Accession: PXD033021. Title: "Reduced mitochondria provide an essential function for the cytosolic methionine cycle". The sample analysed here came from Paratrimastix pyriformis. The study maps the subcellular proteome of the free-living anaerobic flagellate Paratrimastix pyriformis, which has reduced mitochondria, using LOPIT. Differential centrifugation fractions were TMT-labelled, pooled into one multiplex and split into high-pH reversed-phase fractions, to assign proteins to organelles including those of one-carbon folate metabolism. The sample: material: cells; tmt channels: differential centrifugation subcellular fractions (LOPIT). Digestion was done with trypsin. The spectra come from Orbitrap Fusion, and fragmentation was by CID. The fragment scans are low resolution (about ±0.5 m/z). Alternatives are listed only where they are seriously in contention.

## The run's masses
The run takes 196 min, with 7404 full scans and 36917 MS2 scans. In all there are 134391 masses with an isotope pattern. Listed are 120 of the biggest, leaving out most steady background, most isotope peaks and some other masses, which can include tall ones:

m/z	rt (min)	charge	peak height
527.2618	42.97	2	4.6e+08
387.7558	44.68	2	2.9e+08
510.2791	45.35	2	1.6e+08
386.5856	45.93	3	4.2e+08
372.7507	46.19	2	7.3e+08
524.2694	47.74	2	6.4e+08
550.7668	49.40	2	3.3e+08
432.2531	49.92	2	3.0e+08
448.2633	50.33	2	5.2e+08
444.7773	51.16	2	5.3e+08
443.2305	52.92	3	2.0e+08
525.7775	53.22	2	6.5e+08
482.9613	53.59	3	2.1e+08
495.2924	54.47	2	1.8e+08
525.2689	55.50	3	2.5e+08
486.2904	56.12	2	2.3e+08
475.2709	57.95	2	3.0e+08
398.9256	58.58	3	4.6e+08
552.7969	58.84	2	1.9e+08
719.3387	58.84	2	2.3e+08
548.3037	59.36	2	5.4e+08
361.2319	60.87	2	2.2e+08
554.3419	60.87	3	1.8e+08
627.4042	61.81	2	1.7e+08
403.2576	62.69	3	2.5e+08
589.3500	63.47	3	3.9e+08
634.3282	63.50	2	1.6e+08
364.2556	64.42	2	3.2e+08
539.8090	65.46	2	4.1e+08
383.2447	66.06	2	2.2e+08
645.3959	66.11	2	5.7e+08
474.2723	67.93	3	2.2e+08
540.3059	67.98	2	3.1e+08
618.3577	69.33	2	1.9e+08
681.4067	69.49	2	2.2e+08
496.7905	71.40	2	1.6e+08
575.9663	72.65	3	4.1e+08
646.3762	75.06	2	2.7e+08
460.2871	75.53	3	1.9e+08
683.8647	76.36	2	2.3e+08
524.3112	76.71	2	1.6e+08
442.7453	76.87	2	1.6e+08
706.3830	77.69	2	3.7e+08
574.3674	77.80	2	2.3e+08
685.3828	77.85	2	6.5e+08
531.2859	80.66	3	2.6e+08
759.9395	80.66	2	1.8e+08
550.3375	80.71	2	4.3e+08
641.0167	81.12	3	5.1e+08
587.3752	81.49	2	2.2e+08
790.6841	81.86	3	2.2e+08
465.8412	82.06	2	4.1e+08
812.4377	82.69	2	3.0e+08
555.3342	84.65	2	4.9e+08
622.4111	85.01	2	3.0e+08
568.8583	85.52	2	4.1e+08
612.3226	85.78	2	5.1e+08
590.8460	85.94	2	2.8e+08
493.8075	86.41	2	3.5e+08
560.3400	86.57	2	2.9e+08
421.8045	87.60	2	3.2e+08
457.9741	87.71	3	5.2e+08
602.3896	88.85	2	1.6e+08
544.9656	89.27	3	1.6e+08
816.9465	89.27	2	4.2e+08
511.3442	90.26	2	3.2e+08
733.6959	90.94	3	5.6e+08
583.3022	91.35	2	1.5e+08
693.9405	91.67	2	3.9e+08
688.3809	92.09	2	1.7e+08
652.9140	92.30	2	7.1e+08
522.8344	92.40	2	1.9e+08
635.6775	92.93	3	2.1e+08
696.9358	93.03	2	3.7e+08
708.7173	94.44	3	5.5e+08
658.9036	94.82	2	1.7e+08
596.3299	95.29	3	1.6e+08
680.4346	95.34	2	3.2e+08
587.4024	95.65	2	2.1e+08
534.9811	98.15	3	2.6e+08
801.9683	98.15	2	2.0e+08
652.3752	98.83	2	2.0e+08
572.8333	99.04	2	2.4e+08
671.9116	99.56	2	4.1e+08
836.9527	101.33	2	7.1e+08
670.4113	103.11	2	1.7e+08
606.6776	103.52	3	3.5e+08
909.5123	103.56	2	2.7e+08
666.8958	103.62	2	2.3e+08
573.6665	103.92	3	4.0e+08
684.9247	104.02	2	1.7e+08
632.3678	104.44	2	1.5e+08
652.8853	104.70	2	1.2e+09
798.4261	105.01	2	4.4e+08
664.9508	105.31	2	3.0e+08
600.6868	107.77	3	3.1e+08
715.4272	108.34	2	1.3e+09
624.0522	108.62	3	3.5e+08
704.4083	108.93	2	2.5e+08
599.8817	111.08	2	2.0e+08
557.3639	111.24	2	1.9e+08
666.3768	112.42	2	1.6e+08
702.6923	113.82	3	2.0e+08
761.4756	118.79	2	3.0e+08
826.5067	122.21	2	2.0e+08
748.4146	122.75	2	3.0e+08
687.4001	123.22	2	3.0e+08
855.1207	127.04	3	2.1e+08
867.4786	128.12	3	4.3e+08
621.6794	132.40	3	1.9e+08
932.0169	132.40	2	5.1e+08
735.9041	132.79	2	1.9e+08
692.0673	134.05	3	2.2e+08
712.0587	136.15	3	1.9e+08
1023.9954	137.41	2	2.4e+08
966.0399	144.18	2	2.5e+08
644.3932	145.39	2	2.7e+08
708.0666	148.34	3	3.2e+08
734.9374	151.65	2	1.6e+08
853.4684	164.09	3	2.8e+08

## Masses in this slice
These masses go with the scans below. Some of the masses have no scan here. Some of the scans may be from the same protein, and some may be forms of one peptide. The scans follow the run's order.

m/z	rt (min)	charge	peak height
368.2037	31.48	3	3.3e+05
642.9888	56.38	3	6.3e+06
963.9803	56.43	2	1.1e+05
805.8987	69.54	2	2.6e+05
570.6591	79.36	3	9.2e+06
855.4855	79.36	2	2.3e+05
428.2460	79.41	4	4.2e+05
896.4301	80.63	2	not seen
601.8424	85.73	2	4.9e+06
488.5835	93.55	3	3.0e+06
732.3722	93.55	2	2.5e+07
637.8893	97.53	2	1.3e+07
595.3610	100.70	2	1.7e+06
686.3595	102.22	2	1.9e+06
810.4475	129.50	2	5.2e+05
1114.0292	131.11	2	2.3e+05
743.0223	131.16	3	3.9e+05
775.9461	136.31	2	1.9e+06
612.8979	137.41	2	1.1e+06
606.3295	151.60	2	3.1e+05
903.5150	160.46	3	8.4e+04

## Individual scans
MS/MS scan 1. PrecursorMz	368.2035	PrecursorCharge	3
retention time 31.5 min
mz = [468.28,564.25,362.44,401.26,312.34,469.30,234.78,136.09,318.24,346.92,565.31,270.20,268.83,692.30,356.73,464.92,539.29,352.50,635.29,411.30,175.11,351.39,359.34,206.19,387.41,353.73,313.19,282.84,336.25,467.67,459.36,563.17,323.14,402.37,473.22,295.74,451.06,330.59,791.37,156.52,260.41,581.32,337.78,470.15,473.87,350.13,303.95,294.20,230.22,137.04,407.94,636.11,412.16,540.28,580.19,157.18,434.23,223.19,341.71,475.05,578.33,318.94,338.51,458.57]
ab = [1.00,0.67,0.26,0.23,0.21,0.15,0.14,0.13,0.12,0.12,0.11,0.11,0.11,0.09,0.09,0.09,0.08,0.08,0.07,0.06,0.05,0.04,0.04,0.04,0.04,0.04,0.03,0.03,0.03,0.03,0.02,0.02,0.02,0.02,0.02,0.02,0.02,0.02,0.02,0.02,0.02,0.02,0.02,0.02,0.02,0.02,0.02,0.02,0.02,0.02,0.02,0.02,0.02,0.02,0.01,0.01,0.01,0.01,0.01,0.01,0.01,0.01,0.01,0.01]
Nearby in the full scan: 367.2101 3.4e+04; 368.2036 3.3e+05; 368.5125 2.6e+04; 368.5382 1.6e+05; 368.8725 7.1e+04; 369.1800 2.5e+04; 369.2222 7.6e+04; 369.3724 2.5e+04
Call: [+229.1629]-GNYAGVHR
Confidence: almost certain
Lower-ranked matches: none
From: Methylenetetrahydrofolate reductase 1 (PAPYR_5097, A0ABQ8UQQ9)
Peak identities:
468.28	y4
564.25	b3
362.44	precursor-H2O+++
401.26	b2
312.34	y2
469.30	y4 13C
234.78	y4++
136.09	imm Y
318.24	b4++
346.92	b5++
565.31	b3 13C
270.20	y5++
692.30	b5
464.92	b7++
539.29	y5
635.29	b4
411.30	y3
175.11	y1
206.19	y3++
402.37	b2 13C
791.37	b6
636.11	b4 13C
412.16	y3 13C
540.28	y5 13C

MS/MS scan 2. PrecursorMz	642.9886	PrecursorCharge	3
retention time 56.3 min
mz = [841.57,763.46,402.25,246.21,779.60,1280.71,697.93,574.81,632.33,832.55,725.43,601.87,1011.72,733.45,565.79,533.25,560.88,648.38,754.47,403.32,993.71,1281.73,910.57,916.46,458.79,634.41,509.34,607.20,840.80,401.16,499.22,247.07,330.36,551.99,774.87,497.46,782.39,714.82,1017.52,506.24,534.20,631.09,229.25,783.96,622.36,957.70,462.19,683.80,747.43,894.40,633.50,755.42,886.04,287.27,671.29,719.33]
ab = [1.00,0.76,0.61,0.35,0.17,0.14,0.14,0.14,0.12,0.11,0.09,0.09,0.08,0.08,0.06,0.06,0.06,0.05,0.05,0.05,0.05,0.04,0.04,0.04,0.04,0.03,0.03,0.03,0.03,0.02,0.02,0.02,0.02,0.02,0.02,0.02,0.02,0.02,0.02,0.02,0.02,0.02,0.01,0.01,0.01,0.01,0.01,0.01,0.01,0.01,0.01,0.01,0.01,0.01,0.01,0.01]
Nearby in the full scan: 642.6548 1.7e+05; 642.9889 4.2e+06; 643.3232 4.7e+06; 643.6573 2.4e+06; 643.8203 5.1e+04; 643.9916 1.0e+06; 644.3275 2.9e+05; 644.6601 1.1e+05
Call: [+229.1629]-GDPPEGQTHFVATDAR
Confidence: almost certain
Lower-ranked matches: none
From: Methylenetetrahydrofolate reductase 1 (PAPYR_5097, A0ABQ8UQQ9)
Peak identities:
841.57	b14++
763.46	y14++
402.25	b2
246.21	y2
779.60	y7
697.93	b11++
574.81	b9++
632.33	y6
832.55	b14-H2O++
725.43	b5
601.87	y11++
1011.72	b8
733.45	b12++
565.79	b9-H2O++
533.25	y5
648.38	b10++
403.32	b2 13C
910.57	b7
916.46	y8
458.79	y8++
499.22	b3
1017.52	y9
534.20	y5 13C
633.50	y6 13C

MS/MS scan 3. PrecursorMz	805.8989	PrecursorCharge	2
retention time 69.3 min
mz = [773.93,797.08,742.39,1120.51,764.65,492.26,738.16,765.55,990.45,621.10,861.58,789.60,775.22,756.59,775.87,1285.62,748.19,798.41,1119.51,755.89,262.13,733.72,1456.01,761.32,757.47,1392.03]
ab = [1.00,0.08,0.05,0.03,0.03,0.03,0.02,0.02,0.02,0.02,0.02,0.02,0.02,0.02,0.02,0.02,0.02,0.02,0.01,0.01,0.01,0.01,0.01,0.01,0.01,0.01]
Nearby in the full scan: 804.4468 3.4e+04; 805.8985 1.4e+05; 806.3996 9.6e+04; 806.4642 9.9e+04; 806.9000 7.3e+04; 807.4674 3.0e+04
Call: [+229.1629]-NM[+15.9949]GSLLEETESR
Confidence: highly likely
Lower-ranked matches: none
From: F-actin-capping protein subunit beta (PAPYR_4330, A0ABQ8UK54)
Peak identities:
797.08	precursor-H2O++
1120.51	y10
492.26	y4
990.45	b7
621.10	y5
1119.51	b8
262.13	y2

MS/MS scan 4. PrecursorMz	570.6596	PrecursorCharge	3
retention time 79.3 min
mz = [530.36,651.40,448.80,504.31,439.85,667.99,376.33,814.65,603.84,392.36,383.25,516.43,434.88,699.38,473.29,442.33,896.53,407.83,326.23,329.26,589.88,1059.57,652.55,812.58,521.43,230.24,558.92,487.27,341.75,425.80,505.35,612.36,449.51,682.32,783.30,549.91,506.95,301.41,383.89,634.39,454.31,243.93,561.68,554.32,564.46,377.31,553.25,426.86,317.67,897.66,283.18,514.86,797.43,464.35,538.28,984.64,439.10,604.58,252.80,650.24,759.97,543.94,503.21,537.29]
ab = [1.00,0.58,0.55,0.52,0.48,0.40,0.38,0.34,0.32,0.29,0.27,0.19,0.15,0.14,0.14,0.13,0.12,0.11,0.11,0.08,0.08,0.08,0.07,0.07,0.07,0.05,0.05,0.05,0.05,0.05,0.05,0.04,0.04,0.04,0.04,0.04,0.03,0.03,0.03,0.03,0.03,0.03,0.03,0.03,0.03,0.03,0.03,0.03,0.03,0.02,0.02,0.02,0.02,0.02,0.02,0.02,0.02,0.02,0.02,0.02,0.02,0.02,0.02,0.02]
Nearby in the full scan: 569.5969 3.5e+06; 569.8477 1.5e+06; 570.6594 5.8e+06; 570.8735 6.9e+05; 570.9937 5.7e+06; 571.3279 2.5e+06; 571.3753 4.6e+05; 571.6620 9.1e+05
Call: [+229.1629]-SHVETLYFQK[+229.1629]
Confidence: almost certain
Lower-ranked matches: none
From: F-actin-capping protein subunit beta (PAPYR_4330, A0ABQ8UK54)
Peak identities:
530.36	b7++
651.40	y3
448.80	b6++
504.31	y2
439.85	b6-H2O++
667.99	b9++
376.33	y1
814.65	y4
603.84	b8++
392.36	b5++
383.25	b5-H2O++
896.53	b6
407.83	y4++
326.23	y3++
1059.57	b7
652.55	y3 13C
487.27	y2-NH3
341.75	b4++
505.35	y2 13C
682.32	b4
634.39	y3-NH3
454.31	b2
377.31	y1 13C
553.25	b3
897.66	b6 13C
514.86	y6++
797.43	y4-NH3
464.35	y5++

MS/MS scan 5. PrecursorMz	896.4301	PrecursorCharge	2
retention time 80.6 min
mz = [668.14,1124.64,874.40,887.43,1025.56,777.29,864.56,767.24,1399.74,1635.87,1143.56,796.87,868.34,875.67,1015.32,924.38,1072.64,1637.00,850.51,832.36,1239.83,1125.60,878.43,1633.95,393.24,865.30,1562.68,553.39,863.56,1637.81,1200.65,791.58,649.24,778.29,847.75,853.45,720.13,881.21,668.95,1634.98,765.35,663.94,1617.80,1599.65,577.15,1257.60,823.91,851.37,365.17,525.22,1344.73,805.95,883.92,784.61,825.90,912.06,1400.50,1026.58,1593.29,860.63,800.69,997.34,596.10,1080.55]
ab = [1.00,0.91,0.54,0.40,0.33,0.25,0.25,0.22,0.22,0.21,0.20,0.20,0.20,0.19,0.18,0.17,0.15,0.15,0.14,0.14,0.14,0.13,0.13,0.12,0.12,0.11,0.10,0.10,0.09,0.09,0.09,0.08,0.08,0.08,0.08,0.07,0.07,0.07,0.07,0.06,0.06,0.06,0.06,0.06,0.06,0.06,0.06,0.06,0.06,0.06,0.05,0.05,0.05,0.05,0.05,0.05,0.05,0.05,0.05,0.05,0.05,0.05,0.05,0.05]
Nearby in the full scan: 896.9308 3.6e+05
Call: [+229.1629]-YC[+57.0215]DVTFGAGGSTTAR
Confidence: almost certain
Lower-ranked matches: none
From: Methylenetetrahydrofolate reductase 1 (PAPYR_5097, A0ABQ8UQQ9)
Peak identities:
668.14	b3
1124.64	y12
887.43	precursor-H2O++
1025.56	y11
777.29	y9
767.24	b4
1399.74	y14
1143.56	b8
868.34	b5
1015.32	b6
924.38	y10
1072.64	b7
850.51	b5-H2O
1239.83	y13
393.24	b1
553.39	b2
1200.65	b9
649.24	y7
778.29	y9 13C
668.95	b3 13C
1617.80	b14
1599.65	b14-H2O
1257.60	b10
851.37	b5-H2O 13C
365.17	a1
525.22	a2
1344.73	b11
1026.58	y11 13C
997.34	b6-H2O

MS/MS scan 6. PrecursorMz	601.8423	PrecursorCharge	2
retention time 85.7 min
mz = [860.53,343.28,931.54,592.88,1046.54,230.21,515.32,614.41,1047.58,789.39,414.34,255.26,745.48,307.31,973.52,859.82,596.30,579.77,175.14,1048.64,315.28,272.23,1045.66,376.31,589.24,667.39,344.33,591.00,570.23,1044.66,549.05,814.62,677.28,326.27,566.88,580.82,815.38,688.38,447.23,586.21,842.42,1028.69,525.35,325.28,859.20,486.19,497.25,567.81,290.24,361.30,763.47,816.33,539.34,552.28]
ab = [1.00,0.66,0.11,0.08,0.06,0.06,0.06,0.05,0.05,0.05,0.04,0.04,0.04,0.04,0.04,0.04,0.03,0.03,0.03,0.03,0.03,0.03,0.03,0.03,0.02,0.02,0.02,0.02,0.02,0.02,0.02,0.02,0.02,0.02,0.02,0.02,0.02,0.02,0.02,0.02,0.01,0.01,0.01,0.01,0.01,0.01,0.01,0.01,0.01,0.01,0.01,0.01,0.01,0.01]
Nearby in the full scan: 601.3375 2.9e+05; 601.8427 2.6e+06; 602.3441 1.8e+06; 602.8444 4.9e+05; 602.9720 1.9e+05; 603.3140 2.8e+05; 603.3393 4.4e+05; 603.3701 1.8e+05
Call: [+229.1629]-LATVMDAPR
Confidence: almost certain
Lower-ranked matches: none
From: Methylenetetrahydrofolate reductase 1 (PAPYR_5097, A0ABQ8UQQ9)
Peak identities:
860.53	y8 or b6
343.28	y3 or b1
931.54	b7
592.88	precursor-H2O++
515.32	b3
614.41	b4
789.39	y7
414.34	b2
255.26	y2-NH3
745.48	b5
175.14	y1
315.28	a1
272.23	y2
589.24	y5

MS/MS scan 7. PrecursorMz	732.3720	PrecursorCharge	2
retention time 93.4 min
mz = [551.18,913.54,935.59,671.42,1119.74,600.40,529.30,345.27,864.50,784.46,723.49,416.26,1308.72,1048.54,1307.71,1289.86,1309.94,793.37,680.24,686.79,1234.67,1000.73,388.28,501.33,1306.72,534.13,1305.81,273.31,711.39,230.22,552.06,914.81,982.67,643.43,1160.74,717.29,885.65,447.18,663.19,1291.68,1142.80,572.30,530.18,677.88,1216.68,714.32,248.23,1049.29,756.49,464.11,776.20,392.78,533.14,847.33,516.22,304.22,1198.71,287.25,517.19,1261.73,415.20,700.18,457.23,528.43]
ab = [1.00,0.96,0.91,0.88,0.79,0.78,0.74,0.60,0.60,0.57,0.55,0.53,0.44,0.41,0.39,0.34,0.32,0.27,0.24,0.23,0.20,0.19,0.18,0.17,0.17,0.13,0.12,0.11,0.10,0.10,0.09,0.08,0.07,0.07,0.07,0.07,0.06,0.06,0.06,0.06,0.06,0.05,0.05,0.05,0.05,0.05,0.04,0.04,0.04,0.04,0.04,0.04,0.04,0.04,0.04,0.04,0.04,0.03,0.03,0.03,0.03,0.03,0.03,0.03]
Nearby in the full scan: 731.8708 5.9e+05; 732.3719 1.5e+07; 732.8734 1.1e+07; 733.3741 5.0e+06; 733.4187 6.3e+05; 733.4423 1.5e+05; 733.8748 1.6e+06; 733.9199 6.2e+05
Call: [+229.1629]-DALAALESC[+57.0215]ER
Confidence: almost certain
Lower-ranked matches: none
From: Succinate-semialdehyde dehydrogenase, mitochondrial (PAPYR_1330, A0ABQ8UZC9)
Peak identities:
551.18	y4
913.54	b7
935.59	y8
671.42	b5
1119.74	y10
600.40	b4
529.30	b3
345.27	b1
864.50	y7
784.46	b6
723.49	precursor-H2O++
416.26	b2
1048.54	y9
793.37	y6
680.24	y5
1000.73	b8
388.28	a2
501.33	a3
534.13	y4-NH3
552.06	y4 13C
982.67	b8-H2O
643.43	a5
1160.74	b9
885.65	a7
447.18	y3-NH3
663.19	y5-NH3
572.30	a4
530.18	b3 13C
756.49	a6
464.11	y3
847.33	y7-NH3
304.22	y2
287.25	y2-NH3
1261.73	a10

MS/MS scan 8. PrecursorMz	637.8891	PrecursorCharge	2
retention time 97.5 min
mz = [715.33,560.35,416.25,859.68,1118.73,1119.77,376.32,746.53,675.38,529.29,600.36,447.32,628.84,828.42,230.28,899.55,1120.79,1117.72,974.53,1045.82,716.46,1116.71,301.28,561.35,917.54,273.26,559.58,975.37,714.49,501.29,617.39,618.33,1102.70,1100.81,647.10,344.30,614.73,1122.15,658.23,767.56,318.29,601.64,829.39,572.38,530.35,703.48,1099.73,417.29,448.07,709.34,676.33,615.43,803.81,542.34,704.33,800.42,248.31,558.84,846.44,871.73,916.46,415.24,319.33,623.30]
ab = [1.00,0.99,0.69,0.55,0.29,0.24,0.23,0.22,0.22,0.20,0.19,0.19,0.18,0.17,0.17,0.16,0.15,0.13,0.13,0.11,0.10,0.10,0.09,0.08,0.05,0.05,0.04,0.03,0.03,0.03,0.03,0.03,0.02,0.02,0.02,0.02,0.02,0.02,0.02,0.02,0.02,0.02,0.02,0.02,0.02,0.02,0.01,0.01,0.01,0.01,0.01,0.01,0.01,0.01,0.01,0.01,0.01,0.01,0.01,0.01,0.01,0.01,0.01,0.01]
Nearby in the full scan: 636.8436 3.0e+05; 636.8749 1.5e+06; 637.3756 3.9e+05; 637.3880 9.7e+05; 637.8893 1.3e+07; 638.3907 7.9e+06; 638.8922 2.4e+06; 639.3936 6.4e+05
Call: [+229.1629]-ADLADLAK[+229.1629]
Confidence: almost certain
Lower-ranked matches: none
From: Methylenetetrahydrofolate reductase 1 (PAPYR_5097, A0ABQ8UQQ9)
Peak identities:
715.33	b5
560.35	y3
416.25	b2
859.68	y6
376.32	y1
746.53	y5
675.38	y4
529.29	b3
600.36	b4
447.32	y2
628.84	precursor-H2O++
828.42	b6
899.55	b7
974.53	y7
716.46	b5 13C
301.28	b1
561.35	y3 13C
273.26	a1
975.37	y7 13C
501.29	a3
829.39	b6 13C
530.35	b3 13C
417.29	b2 13C
676.33	y4 13C

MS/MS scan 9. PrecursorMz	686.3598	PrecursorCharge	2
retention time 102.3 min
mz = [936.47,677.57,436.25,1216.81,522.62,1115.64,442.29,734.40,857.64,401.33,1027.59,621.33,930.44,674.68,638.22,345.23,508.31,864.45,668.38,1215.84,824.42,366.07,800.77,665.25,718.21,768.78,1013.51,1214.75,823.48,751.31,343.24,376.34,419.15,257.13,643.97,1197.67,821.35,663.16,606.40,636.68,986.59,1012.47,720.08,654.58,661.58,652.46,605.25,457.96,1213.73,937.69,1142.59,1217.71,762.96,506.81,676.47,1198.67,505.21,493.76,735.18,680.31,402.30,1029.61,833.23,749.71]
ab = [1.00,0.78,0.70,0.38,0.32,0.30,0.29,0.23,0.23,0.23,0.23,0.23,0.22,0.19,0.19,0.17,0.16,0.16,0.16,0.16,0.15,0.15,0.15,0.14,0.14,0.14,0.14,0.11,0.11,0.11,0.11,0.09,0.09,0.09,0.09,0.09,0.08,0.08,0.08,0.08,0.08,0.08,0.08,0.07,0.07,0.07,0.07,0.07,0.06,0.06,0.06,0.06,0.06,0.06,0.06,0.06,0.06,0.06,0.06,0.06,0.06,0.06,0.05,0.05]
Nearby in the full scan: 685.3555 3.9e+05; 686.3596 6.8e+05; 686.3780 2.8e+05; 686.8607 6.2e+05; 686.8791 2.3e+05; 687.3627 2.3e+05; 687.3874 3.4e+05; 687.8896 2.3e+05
Call: [+229.1629]-DYLISDFNR
Confidence: almost certain
Lower-ranked matches: none
From: F-actin-capping protein subunit beta (PAPYR_4330, A0ABQ8UK54)
Peak identities:
936.47	b6
677.57	precursor-H2O++
436.25	y3
734.40	b4
1027.59	y8
621.33	b3
638.22	y5
345.23	b1
508.31	b2
864.45	y7
751.31	y6
376.34	y6++
419.15	y3-NH3
1197.67	b8
821.35	b5
1198.67	b8 13C
505.21	y8-H2O++

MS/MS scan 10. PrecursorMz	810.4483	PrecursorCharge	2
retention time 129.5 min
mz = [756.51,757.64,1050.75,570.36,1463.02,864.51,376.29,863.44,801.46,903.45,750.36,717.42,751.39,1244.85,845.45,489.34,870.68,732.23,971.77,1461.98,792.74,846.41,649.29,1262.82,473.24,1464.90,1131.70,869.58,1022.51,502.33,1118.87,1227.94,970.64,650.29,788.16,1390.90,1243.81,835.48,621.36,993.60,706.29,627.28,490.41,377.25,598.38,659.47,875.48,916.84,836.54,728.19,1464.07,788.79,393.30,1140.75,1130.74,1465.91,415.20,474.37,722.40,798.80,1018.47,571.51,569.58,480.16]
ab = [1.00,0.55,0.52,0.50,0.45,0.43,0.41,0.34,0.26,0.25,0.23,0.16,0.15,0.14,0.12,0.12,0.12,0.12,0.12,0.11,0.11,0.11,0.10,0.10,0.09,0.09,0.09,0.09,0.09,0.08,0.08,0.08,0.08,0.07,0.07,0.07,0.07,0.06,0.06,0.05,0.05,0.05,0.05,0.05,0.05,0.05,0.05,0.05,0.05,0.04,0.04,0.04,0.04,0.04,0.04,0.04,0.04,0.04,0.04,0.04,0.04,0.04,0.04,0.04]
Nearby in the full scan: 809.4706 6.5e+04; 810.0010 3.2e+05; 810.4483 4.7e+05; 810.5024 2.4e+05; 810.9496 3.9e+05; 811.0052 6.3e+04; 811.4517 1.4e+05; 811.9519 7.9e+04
Call: [+229.1629]-YSFEFFPPK[+229.1629]
Confidence: almost certain
Lower-ranked matches: none
From: Methylenetetrahydrofolate reductase 1 (PAPYR_5097, A0ABQ8UQQ9)
Peak identities:
756.51	b4
757.64	b4 13C
570.36	y3
864.51	y5
376.29	y1
801.46	precursor-H2O++
903.45	b5
717.42	y4
473.24	y2
1022.51	a6
993.60	y6
627.28	b3
377.25	y1 13C
875.48	a5
393.30	b1
1140.75	y7
474.37	y2 13C
571.51	y3 13C
480.16	b2

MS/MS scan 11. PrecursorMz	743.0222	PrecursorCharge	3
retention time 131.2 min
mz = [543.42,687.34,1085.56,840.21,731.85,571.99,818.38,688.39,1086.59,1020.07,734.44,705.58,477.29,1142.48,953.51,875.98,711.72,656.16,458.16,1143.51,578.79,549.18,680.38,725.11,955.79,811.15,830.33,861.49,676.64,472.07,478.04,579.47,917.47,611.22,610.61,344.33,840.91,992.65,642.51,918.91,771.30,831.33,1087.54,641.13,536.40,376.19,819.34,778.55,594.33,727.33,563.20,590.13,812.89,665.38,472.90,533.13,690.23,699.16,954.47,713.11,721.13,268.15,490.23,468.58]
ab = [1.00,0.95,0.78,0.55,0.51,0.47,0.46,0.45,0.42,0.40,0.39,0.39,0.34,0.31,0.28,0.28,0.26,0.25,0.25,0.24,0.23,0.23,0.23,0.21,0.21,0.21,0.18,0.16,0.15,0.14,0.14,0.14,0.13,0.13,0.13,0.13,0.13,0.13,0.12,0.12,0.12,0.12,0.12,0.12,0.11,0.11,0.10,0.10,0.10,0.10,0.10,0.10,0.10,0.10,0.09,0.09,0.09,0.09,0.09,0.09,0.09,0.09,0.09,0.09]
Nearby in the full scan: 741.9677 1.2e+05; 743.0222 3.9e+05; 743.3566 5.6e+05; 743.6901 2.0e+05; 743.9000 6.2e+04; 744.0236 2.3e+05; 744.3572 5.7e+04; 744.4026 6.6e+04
Call: [+42.0106]-M[+15.9949]QC[+57.0215]APIAIQAPAVMPTGPC[+57.0215]R
Confidence: almost certain
Lower-ranked matches: none
From: Succinate-semialdehyde dehydrogenase, mitochondrial (PAPYR_1330, A0ABQ8UZC9)
Peak identities:
543.42	y10++
687.34	y6
1085.56	y10
840.21	y16++
571.99	b10++
818.38	y7
688.39	y6 13C
1086.59	y10 13C
705.58	b13++
1142.48	b10
656.16	b12++
1143.51	b10 13C
578.79	y11++
549.18	b4
955.79	y18++
830.33	b7
917.47	y8
344.33	y6++
831.33	b7 13C
819.34	y7 13C

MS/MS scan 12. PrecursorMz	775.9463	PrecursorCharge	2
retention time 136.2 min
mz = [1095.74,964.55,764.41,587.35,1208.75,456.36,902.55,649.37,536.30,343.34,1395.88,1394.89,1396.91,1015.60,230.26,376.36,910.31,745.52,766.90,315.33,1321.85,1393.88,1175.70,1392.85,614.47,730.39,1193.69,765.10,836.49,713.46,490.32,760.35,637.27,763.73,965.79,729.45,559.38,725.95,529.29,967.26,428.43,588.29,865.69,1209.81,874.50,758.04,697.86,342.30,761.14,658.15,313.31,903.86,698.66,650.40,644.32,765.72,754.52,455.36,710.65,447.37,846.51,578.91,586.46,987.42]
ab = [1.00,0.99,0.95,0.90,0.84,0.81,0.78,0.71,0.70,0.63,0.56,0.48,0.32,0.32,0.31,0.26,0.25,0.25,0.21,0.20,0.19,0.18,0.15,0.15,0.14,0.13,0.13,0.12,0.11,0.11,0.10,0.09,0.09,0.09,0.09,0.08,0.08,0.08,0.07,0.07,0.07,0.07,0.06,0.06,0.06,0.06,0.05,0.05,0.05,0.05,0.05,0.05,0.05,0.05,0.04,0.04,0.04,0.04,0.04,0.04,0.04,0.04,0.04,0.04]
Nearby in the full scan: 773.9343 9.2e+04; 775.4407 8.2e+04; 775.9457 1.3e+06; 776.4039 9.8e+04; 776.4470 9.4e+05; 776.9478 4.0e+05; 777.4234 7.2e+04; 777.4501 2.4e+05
Call: [+229.1629]-LLMWEIC[+57.0215]K[+229.1629]
Confidence: almost certain
Lower-ranked matches: none
From: Succinate-semialdehyde dehydrogenase, mitochondrial (PAPYR_1330, A0ABQ8UZC9)
Peak identities:
1095.74	y6
964.55	y5
587.35	b3
1208.75	y7
456.36	b2
902.55	b5
649.37	y3
536.30	y2
343.34	b1
1015.60	b6
376.36	y1
745.52	a4
766.90	precursor-H2O++
315.33	a1
1175.70	b7
559.38	a3
428.43	a2
588.29	b3 13C
1209.81	y7 13C
874.50	a5
650.40	y3 13C

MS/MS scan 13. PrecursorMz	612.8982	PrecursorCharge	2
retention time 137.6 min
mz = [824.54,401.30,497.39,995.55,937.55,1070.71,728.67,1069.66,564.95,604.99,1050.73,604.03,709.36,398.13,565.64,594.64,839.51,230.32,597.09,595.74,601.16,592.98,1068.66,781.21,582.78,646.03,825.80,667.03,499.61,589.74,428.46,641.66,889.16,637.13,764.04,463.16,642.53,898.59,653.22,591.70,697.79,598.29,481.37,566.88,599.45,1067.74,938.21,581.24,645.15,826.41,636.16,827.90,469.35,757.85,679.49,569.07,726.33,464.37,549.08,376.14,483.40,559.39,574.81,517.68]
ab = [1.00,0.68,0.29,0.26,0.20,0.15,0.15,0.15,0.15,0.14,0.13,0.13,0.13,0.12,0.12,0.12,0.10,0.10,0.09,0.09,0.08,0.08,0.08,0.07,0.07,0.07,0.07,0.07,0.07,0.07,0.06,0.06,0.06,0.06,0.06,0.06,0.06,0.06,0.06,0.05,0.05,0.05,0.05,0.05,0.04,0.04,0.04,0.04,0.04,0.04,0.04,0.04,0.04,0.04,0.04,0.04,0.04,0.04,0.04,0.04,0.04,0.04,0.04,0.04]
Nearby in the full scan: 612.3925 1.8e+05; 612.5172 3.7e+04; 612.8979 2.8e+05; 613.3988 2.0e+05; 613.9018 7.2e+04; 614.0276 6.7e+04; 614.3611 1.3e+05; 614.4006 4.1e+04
Call: [+229.1629]-PAVLVDLLR
Confidence: highly likely
Lower-ranked matches: none
Peak identities:
824.54	b6
401.30	y3
497.39	b3
937.55	b7
728.67	y6
1050.73	b8
604.03	precursor-H2O++
709.36	b5
398.13	b2
898.59	y8
469.35	a3

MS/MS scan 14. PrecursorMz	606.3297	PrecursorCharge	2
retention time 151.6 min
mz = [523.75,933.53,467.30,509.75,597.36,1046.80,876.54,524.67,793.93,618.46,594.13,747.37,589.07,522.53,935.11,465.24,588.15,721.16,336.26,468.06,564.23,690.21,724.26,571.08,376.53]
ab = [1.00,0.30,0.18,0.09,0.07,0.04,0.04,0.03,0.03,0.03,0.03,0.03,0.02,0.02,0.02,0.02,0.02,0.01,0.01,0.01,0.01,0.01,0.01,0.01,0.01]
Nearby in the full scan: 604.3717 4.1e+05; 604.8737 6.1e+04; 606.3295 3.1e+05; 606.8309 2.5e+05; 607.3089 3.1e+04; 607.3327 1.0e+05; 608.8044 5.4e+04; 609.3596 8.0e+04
Call: [+229.1629]-FQIEEGIF
Confidence: almost certain
Lower-ranked matches: none
From: Succinate-semialdehyde dehydrogenase, mitochondrial (PAPYR_1330, A0ABQ8UZC9)
Peak identities:
933.53	b6
597.36	precursor-H2O++
1046.80	b7
876.54	b5
618.46	b3
747.37	b4
336.26	y3

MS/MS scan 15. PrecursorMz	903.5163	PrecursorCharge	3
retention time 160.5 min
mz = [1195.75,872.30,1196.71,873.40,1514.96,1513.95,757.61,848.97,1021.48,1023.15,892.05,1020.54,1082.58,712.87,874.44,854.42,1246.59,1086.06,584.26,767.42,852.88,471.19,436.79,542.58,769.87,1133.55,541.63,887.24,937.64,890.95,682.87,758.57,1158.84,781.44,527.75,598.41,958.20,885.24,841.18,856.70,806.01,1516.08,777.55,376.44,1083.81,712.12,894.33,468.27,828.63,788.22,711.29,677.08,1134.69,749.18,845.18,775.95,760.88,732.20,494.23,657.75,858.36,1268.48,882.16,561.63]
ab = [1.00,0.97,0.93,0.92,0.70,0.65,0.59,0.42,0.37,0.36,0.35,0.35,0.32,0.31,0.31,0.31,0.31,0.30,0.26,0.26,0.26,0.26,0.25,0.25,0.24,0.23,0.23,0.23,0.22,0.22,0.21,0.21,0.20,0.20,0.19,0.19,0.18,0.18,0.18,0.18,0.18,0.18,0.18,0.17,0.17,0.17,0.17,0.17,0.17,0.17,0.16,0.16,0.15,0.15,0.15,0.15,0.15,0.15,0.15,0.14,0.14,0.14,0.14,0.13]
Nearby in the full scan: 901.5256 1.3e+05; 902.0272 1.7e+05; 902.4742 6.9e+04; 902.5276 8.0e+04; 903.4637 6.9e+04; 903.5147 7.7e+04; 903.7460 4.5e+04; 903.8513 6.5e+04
Call: [+229.1629]-ALGIQC[+57.0215]PIIPGILLFGNYAGVHR
Confidence: almost certain
Lower-ranked matches: none
From: Methylenetetrahydrofolate reductase 1 (PAPYR_5097, A0ABQ8UQQ9)
Peak identities:
1195.75	b9
872.30	b6
1196.71	b9 13C
1514.96	y14 13C
1513.95	y14
757.61	y14++
1020.54	y9
1082.58	b8
854.42	b6-H2O
1246.59	y11
1086.06	b18++
584.26	b4
471.19	b3
1133.55	y10
468.27	y4
1134.69	y10 13C
845.18	b14++
732.20	b12++

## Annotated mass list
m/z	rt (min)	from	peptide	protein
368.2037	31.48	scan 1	[+229.1629]-GNYAGVHR	Methylenetetrahydrofolate reductase 1 (A0ABQ8UQQ9)
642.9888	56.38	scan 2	[+229.1629]-GDPPEGQTHFVATDAR	Methylenetetrahydrofolate reductase 1 (A0ABQ8UQQ9)
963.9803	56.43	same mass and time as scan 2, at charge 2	[+229.1629]-GDPPEGQTHFVATDAR	Methylenetetrahydrofolate reductase 1 (A0ABQ8UQQ9)
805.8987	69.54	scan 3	[+229.1629]-NM[+15.9949]GSLLEETESR	F-actin-capping protein subunit beta (A0ABQ8UK54)
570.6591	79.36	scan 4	[+229.1629]-SHVETLYFQK[+229.1629]	F-actin-capping protein subunit beta (A0ABQ8UK54)
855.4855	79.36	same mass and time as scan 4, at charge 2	[+229.1629]-SHVETLYFQK[+229.1629]	F-actin-capping protein subunit beta (A0ABQ8UK54)
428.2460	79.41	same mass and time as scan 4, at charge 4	[+229.1629]-SHVETLYFQK[+229.1629]	F-actin-capping protein subunit beta (A0ABQ8UK54)
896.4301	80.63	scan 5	[+229.1629]-YC[+57.0215]DVTFGAGGSTTAR	Methylenetetrahydrofolate reductase 1 (A0ABQ8UQQ9)
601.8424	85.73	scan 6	[+229.1629]-LATVMDAPR	Methylenetetrahydrofolate reductase 1 (A0ABQ8UQQ9)
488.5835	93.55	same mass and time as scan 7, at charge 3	[+229.1629]-DALAALESC[+57.0215]ER	Succinate-semialdehyde dehydrogenase, mitochondrial (A0ABQ8UZC9)
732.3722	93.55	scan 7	[+229.1629]-DALAALESC[+57.0215]ER	Succinate-semialdehyde dehydrogenase, mitochondrial (A0ABQ8UZC9)
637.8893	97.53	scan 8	[+229.1629]-ADLADLAK[+229.1629]	Methylenetetrahydrofolate reductase 1 (A0ABQ8UQQ9)
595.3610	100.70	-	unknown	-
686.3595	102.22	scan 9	[+229.1629]-DYLISDFNR	F-actin-capping protein subunit beta (A0ABQ8UK54)
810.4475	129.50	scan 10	[+229.1629]-YSFEFFPPK[+229.1629]	Methylenetetrahydrofolate reductase 1 (A0ABQ8UQQ9)
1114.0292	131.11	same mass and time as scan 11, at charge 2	[+42.0106]-M[+15.9949]QC[+57.0215]APIAIQAPAVMPTGPC[+57.0215]R	Succinate-semialdehyde dehydrogenase, mitochondrial (A0ABQ8UZC9)
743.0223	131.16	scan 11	[+42.0106]-M[+15.9949]QC[+57.0215]APIAIQAPAVMPTGPC[+57.0215]R	Succinate-semialdehyde dehydrogenase, mitochondrial (A0ABQ8UZC9)
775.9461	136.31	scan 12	[+229.1629]-LLMWEIC[+57.0215]K[+229.1629]	Succinate-semialdehyde dehydrogenase, mitochondrial (A0ABQ8UZC9)
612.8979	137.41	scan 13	[+229.1629]-PAVLVDLLR	-
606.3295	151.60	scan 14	[+229.1629]-FQIEEGIF	Succinate-semialdehyde dehydrogenase, mitochondrial (A0ABQ8UZC9)
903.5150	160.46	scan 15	[+229.1629]-ALGIQC[+57.0215]PIIPGILLFGNYAGVHR	Methylenetetrahydrofolate reductase 1 (A0ABQ8UQQ9)

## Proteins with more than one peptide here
- Scans 1, 2, 5, 6, 8, 10 and 15: 7 peptides of Methylenetetrahydrofolate reductase 1 (PAPYR_5097, A0ABQ8UQQ9). These scans cover residues 19-27, 49-63, 113-128, 202-224, 396-403 and 496-504 of its 566 residues.
- Scans 3, 4 and 9: 3 peptides of F-actin-capping protein subunit beta (PAPYR_4330, A0ABQ8UK54). These scans cover residues 57-65, 226-237 and 240-249 of its 298 residues.
- Scans 7, 11, 12 and 14: 4 peptides of Succinate-semialdehyde dehydrogenase, mitochondrial (PAPYR_1330, A0ABQ8UZC9). These scans cover residues 1-20, 102-112, 150-157 and 190-197 of its 568 residues.